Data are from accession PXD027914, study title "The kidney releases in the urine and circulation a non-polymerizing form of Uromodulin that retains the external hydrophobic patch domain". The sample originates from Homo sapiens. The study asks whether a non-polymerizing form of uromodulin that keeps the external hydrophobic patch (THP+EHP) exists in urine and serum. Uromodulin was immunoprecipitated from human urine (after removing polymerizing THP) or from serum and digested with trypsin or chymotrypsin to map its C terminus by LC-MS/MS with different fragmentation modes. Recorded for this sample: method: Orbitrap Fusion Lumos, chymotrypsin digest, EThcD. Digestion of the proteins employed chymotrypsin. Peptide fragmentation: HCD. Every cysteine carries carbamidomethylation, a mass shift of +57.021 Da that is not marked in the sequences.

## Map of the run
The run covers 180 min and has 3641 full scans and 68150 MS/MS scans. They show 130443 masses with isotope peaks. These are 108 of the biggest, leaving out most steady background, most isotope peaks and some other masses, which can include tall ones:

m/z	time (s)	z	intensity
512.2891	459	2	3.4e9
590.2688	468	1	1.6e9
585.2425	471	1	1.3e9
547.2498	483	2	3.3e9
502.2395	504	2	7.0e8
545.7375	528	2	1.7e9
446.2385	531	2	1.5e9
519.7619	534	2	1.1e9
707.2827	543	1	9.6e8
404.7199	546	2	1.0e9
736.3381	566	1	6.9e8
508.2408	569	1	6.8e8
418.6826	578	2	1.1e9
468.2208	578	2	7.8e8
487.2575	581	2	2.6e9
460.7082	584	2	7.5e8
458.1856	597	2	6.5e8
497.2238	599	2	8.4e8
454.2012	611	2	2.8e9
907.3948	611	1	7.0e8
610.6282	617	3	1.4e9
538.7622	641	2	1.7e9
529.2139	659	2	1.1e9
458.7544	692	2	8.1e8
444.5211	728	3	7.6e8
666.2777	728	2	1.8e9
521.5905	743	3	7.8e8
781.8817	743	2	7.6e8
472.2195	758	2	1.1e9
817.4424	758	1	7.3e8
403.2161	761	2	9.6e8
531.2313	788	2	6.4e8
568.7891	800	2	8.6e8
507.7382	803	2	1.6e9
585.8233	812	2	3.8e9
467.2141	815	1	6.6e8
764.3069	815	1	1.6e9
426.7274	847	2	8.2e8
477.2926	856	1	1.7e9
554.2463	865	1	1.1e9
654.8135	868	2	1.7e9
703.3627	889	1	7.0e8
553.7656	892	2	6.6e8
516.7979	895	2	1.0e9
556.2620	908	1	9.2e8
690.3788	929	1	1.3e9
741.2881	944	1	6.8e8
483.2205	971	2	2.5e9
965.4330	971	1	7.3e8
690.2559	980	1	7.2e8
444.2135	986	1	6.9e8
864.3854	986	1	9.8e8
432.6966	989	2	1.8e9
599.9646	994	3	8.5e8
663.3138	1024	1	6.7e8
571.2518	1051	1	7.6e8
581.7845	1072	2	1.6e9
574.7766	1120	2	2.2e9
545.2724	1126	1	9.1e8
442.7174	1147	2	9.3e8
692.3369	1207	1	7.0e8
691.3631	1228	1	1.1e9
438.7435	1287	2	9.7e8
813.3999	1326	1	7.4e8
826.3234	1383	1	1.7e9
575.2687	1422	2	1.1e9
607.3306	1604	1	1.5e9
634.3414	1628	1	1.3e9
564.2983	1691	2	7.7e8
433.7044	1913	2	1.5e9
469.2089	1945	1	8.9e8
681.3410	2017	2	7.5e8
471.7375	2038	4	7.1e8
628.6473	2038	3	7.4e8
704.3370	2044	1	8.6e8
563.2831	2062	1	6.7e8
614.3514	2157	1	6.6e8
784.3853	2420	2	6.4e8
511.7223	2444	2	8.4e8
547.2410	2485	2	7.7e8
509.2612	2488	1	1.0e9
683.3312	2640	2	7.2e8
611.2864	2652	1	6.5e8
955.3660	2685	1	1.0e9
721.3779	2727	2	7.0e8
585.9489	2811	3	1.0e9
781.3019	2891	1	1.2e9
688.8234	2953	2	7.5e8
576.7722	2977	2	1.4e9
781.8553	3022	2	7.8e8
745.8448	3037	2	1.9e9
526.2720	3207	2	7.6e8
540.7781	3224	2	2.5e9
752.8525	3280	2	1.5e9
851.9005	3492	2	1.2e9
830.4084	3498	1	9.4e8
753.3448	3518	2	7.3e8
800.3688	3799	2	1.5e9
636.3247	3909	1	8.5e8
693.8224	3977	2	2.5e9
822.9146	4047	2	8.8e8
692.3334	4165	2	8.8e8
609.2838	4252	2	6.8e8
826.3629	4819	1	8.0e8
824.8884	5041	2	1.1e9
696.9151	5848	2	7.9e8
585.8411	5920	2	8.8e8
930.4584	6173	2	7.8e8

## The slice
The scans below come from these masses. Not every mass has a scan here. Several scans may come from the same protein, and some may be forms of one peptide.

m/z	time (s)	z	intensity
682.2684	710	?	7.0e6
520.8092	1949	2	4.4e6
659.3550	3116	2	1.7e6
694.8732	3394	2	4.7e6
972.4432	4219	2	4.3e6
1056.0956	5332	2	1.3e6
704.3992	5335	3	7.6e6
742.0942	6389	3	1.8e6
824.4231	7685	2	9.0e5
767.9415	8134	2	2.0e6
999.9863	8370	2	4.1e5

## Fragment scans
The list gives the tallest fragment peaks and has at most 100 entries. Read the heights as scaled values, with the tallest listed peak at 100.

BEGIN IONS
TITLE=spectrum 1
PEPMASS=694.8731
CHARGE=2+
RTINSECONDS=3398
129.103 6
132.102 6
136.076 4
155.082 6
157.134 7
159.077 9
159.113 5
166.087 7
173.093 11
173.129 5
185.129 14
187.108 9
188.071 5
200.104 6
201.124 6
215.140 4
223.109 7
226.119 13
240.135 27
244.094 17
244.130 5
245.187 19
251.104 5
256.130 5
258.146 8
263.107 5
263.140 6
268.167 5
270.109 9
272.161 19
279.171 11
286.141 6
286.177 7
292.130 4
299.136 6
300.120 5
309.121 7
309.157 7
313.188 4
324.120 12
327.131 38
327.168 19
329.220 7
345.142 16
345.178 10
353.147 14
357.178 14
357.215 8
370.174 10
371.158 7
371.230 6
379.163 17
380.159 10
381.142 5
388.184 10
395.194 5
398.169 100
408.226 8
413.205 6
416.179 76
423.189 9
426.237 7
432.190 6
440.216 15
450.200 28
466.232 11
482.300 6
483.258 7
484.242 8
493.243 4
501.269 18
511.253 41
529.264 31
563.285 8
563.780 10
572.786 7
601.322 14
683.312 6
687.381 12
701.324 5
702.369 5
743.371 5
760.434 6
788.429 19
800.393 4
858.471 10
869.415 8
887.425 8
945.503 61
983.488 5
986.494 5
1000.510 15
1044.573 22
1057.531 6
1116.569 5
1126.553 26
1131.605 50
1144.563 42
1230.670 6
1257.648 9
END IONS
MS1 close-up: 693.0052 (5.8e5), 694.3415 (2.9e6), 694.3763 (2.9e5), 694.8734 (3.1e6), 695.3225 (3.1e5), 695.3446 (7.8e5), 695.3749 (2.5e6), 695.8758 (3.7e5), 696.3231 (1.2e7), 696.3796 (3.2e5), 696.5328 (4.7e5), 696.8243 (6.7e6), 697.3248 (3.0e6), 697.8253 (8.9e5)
ID: ASVSVSRTPDGSLL
Estimated confidence: very high
Fragment matches:
ion	m/z
y1	132.102
b2	159.077
b3-H2O	240.135
y2	245.187
b3	258.146
int. VSV-H2O	268.167
int. PDG	270.109
int. VSV	286.177
b4-H2O	327.168
b4	345.178
int. TPDG	371.158
y4-H2O	371.230
b5-H2O	426.237
b11++	529.264
b12-H2O++	563.780
b12++	572.786
y6	601.322
b7	687.381
y7	702.369
a8	760.434
b8	788.429
y8	858.471
y9	945.503
b10-NH3	983.488
b10	1000.510
y10	1044.573
b11	1057.531
a12	1116.569
b12-H2O	1126.553
y11	1131.605
b12	1144.563
y12	1230.670
b13	1257.648

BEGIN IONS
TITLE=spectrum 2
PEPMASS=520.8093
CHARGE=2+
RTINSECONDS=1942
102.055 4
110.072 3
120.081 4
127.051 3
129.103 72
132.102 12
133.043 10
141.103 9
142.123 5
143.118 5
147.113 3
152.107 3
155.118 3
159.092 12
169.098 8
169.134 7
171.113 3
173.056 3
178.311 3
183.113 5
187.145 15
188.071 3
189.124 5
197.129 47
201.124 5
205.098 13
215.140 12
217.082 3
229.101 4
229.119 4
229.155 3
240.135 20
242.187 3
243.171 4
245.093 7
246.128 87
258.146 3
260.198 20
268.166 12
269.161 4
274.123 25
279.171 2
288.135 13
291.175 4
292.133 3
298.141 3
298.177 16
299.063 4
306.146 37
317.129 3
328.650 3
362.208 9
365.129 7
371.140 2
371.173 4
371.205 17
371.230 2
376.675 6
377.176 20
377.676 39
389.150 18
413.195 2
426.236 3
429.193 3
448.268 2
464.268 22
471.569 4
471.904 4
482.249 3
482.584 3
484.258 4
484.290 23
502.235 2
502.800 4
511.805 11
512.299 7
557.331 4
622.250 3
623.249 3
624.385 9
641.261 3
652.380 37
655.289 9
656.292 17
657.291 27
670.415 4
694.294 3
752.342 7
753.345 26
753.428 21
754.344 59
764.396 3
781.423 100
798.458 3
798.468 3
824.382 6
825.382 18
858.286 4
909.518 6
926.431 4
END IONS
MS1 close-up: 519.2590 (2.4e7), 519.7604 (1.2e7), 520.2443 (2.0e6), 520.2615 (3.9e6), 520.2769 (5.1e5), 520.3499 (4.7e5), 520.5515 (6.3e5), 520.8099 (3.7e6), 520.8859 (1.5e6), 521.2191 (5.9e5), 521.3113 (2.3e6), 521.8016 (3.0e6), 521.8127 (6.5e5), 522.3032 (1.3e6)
ID: RVDLPAEKL
Estimated confidence: very high
Fragment matches:
ion	m/z
immonium E	102.055
y1	132.102
y2-H2O	242.187
y2-NH3	243.171
y2	260.198
y5++	279.171
b5++	291.175
int. PAE	298.141
b3	371.205
y3-H2O	371.230
int. PAEK	426.236
b4	484.290
p-H2O++	511.805
p-NH3++	512.299
y5	557.331
a6	624.385
b6	652.380
y6	670.415
a7	753.428
b7-NH3	764.396
b7	781.423
b8	909.518

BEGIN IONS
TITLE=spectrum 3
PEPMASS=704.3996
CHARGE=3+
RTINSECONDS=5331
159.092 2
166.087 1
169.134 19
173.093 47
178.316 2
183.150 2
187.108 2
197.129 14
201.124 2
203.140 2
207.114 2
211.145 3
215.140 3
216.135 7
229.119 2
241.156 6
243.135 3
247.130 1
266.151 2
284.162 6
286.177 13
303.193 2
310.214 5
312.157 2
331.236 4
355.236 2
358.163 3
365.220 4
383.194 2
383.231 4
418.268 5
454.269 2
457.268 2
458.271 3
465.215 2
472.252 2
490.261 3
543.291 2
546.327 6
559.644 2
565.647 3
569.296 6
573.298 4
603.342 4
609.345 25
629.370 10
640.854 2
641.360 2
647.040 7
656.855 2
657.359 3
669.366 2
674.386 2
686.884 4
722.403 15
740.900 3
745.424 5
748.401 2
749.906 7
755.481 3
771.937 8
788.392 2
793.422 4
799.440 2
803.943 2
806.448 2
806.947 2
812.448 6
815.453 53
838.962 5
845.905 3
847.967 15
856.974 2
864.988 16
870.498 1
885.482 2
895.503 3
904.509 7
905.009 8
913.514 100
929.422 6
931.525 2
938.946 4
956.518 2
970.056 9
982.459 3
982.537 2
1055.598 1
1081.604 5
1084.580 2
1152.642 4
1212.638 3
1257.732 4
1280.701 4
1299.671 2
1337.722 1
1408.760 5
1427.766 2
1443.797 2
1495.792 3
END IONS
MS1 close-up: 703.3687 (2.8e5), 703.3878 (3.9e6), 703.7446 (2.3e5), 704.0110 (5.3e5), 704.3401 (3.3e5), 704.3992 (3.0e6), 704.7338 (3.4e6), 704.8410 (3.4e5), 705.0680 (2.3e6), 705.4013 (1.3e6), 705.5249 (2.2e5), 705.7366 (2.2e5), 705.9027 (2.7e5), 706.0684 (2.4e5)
ID: TALPVSVADGRISVAQGASKAL
Estimated confidence: very high
Fragment matches:
ion	m/z
int. PV-CO	169.134
b2	173.093
int. LP-CO	183.150
int. VS	187.108
int. PV	197.129
y4-NH3++	201.124
y2	203.140
int. LP	211.145
int. SK	216.135
int. PVS-H2O	266.151
int. PVS	284.162
b3	286.177
int. LPV	310.214
y3	331.236
a4	355.236
b4-H2O	365.220
b4	383.231
y4	418.268
int. PVSVA	454.269
y6	546.327
int. PVSVAD	569.296
y19+++	609.345
y13++	629.370
y20+++	647.040
y7-NH3	657.359
y7	674.386
y14++	686.884
y15++	722.403
y8	745.424
y16++	771.937
y17-H2O++	806.448
y17-NH3++	806.947
y17++	815.453
b18-NH3++	838.962
y18++	864.988
y19-H2O++	904.509
y19-NH3++	905.009
y19++	913.514
y10	931.525
y20++	970.056
y13	1257.732
y15	1443.797

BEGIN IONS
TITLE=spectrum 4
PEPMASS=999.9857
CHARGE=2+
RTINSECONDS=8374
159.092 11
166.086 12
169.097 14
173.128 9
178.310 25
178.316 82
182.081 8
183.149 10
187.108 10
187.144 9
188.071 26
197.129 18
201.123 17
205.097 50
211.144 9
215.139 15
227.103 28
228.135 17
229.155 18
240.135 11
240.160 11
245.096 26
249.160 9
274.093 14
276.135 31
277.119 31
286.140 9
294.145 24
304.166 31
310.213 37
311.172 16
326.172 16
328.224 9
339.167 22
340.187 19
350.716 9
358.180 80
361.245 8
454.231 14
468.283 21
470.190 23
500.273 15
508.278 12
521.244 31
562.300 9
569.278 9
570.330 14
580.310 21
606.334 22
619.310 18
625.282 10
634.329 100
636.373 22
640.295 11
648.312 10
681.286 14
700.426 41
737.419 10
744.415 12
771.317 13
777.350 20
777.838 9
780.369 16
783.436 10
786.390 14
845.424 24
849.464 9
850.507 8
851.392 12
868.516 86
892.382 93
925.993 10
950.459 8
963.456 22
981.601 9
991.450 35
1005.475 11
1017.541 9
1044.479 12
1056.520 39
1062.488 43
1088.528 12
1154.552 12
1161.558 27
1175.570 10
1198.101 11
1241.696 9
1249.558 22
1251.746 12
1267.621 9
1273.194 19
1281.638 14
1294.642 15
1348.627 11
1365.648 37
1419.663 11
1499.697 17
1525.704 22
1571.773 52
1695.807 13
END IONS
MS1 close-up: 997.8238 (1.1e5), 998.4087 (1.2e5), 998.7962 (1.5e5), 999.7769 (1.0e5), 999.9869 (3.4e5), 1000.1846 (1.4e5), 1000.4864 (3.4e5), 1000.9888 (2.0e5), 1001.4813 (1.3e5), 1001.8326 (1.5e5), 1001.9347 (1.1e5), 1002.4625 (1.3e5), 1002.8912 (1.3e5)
ID: IYPM(ox)LPGGPGGPGAEDVAVW
Estimated confidence: high
Fragment matches:
ion	m/z
immonium W	159.092
y1	205.097
a2	249.160
y2	304.166
b4	521.244
b5-CH4SO	570.330
a5	606.334
b5	634.329
b8	845.424
b11	1056.520
y12	1154.552
b14	1281.638
y15	1365.648
b16	1525.704
b18	1695.807

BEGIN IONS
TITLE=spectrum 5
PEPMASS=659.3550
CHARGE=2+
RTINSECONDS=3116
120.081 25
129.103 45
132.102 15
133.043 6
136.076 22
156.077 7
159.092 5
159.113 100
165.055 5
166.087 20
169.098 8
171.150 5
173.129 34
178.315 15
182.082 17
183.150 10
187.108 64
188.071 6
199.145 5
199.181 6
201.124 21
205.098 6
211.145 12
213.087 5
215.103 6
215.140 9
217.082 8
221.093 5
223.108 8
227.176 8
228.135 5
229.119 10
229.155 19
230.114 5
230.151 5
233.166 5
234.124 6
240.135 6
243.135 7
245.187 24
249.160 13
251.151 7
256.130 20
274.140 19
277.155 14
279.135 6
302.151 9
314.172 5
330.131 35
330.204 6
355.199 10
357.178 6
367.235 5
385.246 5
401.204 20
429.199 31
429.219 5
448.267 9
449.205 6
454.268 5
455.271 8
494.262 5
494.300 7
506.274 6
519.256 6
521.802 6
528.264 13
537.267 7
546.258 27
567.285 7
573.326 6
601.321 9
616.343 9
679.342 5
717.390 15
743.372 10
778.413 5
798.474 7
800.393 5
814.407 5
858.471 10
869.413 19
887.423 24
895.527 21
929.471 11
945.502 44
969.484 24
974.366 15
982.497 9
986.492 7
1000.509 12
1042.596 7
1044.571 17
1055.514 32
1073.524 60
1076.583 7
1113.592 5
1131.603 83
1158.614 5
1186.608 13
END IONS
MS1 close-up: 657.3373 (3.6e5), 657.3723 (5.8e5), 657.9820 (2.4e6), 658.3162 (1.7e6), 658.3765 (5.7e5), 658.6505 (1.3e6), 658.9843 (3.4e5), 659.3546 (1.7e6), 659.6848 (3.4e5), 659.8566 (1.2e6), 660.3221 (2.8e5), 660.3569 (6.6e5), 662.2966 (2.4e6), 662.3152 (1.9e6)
Against scan 1, this peptide measures about 71.04 Da lighter. Shared peaks include scan 1's y1, y2, y6, y8, y9, y10 and y11. Moved by the same mass: scan 1's b3 to 187.108 (b2 here), b4 to 274.140 (b3 here), b7 to 616.343 (b6 here), b8 to 717.390 (b7 here), b10 to 929.471 (b9 here).
ID: SVSVSRTPDGSLL
Estimated confidence: very high
Fragment matches:
ion	m/z
y1	132.102
a2	159.113
b2-H2O	169.098
int. SL-CO	173.129
b2	187.108
int. SL	201.124
int. PD	213.087
y2-H2O	227.176
y2	245.187
b3-H2O	256.130
b3	274.140
b4-H2O	355.199
b11-H2O++	528.264
b11++	537.267
y6	601.321
b6	616.343
b7	717.390
y8	858.471
b9	929.471
y9	945.502
b10	986.492
y10	1044.571
b11-H2O	1055.514
b11	1073.524
y11-H2O	1113.592
y11	1131.603
a12	1158.614
b12	1186.608

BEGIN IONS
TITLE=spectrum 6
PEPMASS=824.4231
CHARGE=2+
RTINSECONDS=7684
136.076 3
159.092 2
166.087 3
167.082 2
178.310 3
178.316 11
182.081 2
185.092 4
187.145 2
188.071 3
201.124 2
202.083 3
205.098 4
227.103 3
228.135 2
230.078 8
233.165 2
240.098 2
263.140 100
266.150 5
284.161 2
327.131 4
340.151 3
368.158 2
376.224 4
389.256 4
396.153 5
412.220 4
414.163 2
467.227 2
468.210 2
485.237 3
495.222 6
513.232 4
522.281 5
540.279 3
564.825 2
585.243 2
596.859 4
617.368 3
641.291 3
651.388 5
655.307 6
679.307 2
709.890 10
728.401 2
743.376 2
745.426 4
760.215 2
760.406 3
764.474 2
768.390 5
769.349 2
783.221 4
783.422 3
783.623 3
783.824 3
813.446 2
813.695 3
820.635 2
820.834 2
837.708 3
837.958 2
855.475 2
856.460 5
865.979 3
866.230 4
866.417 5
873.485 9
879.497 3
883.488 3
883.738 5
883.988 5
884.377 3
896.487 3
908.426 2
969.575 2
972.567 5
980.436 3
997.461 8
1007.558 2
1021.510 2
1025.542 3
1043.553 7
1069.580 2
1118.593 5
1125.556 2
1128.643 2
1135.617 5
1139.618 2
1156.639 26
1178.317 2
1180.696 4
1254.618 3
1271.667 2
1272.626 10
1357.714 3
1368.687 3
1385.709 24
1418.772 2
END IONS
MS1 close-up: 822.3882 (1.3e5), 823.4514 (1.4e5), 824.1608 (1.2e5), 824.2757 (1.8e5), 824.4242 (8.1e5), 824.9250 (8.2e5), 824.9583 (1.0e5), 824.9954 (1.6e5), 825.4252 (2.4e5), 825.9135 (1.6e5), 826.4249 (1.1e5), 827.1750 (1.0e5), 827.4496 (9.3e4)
ID: NDPSVQQDIKFLPF
Estimated confidence: very high
Fragment matches:
ion	m/z
y1	166.087
int. PS-H2O	167.082
int. PS	185.092
a2	202.083
int. VQ	228.135
b2	230.078
y2	263.140
int. PSV-H2O	266.150
int. PSV	284.161
b3	327.131
y3	376.224
int. IKF	389.256
b4-H2O	396.153
int. PSVQ	412.220
b4	414.163
a5	485.237
b5-H2O	495.222
b5	513.232
int. PSVQQ	540.279
b6	641.291
y5	651.388
int. PSVQQD	655.307
y12++	709.890
y6	764.474
b7	769.349
y7	879.497
b8	884.377
b9-NH3	980.436
b9	997.461
y8	1007.558
y9-NH3	1118.593
b10	1125.556
y9	1135.617
b11-H2O	1254.618
b11	1272.626
a12	1357.714
b12-NH3	1368.687
b12	1385.709
y12	1418.772

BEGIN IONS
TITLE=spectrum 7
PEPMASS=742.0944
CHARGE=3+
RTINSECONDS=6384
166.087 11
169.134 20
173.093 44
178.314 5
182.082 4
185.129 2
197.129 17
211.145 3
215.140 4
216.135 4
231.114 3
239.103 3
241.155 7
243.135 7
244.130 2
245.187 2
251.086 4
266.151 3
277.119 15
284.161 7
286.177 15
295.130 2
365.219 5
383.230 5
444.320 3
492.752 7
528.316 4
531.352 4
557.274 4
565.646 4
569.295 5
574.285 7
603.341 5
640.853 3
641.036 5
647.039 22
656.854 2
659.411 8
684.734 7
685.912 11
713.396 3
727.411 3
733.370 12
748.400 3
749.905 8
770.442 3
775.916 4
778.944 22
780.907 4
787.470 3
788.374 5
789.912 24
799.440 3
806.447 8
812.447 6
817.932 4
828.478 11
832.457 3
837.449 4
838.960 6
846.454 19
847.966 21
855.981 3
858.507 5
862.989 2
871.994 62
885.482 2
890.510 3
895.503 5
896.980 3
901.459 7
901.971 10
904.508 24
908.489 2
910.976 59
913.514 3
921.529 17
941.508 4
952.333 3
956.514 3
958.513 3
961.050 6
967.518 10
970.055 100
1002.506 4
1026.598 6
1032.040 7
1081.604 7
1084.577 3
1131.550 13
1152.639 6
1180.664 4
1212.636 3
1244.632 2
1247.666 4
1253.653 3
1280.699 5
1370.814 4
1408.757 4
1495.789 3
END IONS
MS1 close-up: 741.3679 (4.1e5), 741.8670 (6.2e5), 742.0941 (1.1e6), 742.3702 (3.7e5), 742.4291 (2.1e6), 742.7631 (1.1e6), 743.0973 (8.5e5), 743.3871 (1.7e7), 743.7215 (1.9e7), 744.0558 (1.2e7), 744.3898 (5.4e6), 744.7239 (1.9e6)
Relative to scan 3, this peptide measures about 113.08 Da heavier. Shared peaks include that scan's b2, b3 and b4. Shifted by that mass: scan 3's y3 to 444.320 (y4 here), y4 to 531.352 (y5 here), y6 to 659.411 (y7 here), y7 to 787.470 (y8 here), y8 to 858.507 (y9 here).
ID: TALPVSVADGRISVAQGASKALL
Estimated confidence: very high
Fragment matches:
ion	m/z
b2	173.093
y2	245.187
int. PVS-H2O	266.151
int. PVS	284.161
b3	286.177
b4-H2O	365.219
b4	383.230
y4	444.320
y5	531.352
int. PVSVAD	569.295
y20+++	647.039
y7	659.411
y21+++	684.734
y14++	685.912
y8-NH3	770.442
y16++	778.944
y8	787.470
y17++	828.478
b18-NH3++	838.960
y9	858.507
y18-H2O++	862.989
y18++	871.994
y19++	921.529
y20-H2O++	961.050
y20++	970.055
y21++	1026.598
b12	1180.664
y14	1370.814

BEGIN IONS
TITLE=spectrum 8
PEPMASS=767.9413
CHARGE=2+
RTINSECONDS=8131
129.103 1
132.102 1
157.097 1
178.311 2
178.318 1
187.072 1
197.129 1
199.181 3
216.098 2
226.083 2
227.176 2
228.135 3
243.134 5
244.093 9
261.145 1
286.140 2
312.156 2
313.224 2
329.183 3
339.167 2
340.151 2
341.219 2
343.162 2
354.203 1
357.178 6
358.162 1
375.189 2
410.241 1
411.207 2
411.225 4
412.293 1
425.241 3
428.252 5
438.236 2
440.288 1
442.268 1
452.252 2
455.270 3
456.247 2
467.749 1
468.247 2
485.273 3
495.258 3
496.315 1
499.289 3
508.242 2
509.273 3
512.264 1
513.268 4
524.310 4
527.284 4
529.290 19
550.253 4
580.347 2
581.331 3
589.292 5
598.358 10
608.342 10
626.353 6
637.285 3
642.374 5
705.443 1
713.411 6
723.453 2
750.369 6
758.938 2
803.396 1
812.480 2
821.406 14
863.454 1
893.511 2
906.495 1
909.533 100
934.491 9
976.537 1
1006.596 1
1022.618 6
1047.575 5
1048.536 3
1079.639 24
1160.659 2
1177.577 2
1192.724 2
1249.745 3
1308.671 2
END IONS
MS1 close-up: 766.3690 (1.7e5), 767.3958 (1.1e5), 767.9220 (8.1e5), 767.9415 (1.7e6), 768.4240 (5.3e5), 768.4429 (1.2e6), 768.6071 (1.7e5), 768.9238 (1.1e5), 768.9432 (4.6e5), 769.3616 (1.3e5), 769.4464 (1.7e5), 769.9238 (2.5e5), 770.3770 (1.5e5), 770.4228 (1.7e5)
ID: VGEGLGLPVALPARW
Estimated confidence: very high
Fragment matches:
ion	m/z
a2	129.103
b2	157.097
int. GE	187.072
int. PV	197.129
int. GEG-H2O	226.083
int. GLG	228.135
int. GEG	244.093
b3	286.140
int. GLGL	341.219
b4	343.162
int. GEGL	357.178
a5	428.252
b5-H2O	438.236
y8++	455.270
b5	456.247
a6	485.273
b6-H2O	495.258
y4-NH3	512.264
b6	513.268
y4	529.290
a7	598.358
b7-H2O	608.342
b7	626.353
y5	642.374
y6	713.411
p-H2O++	758.938
y7	812.480
b10	893.511
y8	909.533
b11	1006.596
y9	1022.618
y10	1079.639
y11	1192.724
y12	1249.745

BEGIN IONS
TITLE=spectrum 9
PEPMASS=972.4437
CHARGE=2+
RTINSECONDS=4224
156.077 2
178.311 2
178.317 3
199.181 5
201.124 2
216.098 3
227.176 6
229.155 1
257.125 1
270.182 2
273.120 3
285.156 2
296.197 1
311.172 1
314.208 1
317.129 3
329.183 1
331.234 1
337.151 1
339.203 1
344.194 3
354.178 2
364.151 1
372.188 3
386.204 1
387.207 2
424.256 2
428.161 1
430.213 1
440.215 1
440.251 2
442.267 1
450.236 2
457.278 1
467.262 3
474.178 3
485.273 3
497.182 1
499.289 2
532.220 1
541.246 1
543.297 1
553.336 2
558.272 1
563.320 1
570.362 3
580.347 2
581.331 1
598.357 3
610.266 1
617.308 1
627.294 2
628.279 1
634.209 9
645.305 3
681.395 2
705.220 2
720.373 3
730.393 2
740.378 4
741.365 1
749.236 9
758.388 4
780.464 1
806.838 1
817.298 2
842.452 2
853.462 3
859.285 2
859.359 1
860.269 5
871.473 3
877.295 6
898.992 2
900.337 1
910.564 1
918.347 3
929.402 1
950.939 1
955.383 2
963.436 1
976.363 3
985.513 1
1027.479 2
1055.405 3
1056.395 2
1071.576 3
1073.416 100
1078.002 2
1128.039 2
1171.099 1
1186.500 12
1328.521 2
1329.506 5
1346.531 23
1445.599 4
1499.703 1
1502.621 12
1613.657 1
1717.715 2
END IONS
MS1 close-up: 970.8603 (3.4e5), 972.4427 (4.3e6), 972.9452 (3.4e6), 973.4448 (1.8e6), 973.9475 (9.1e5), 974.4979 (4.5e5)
ID: LLSQGVCIPVQDCGCTH
Estimated confidence: very high
Fragment matches:
ion	m/z
y1	156.077
a2	199.181
int. LS	201.124
int. SQ	216.098
b2	227.176
y2	257.125
int. SQG	273.120
int. QGV	285.156
b3-H2O	296.197
int. LSQ-H2O	311.172
b3	314.208
int. GVC	317.129
int. LSQ	329.183
int. SQGV	372.188
int. LSQG	386.204
b4-H2O	424.256
int. GVCI	430.213
int. PVQD	440.215
b4	442.267
y4	474.178
b5	499.289
a6	570.362
b6-H2O	580.347
b6-NH3	581.331
b6	598.357
y5	634.209
a7	730.393
b7-H2O	740.378
b7-NH3	741.365
y6	749.236
b7	758.388
y14-H2O++	806.838
b8-H2O	853.462
y7-H2O	859.285
y15++	859.359
y7-NH3	860.269
b8	871.473
y7	877.295
p-H2O++	963.436
y8	976.363
y9-H2O	1055.405
y9-NH3	1056.395
y9	1073.416
y10	1186.500
y11-H2O	1328.521
y11-NH3	1329.506
y11	1346.531
y12	1445.599
y13	1502.621
y14-NH3	1613.657
y15	1717.715

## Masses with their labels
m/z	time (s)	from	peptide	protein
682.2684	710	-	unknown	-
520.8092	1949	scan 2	RVDLPAEKL	FCGBP
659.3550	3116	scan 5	SVSVSRTPDGSLL	FCGBP
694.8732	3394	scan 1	ASVSVSRTPDGSLL	FCGBP
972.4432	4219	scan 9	LLSQGVCIPVQDCGCTH	FCGBP
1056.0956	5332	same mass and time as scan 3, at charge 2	TALPVSVADGRISVAQGASKAL	FCGBP
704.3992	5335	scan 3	TALPVSVADGRISVAQGASKAL	FCGBP
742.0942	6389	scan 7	TALPVSVADGRISVAQGASKALL	FCGBP
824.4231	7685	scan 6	NDPSVQQDIKFLPF	HSPA5
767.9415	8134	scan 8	VGEGLGLPVALPARW	MEGF8
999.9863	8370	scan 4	IYPM(ox)LPGGPGGPGAEDVAVW	MEGF8

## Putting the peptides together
- Scans 1, 2, 3, 5, 7 and 9: 6 peptides of IgGFc-binding protein (FCGBP, Q9Y6R7). These scans cover residues 4163-4185, 5162-5178 and 5317-5339 of its 5405 residues.
- Scans 4 and 8: 2 peptides of Multiple epidermal growth factor-like domains protein 8 (MEGF8, Q7Z7M0). These scans cover residues 726-745 and 1053-1067 of its 2845 residues.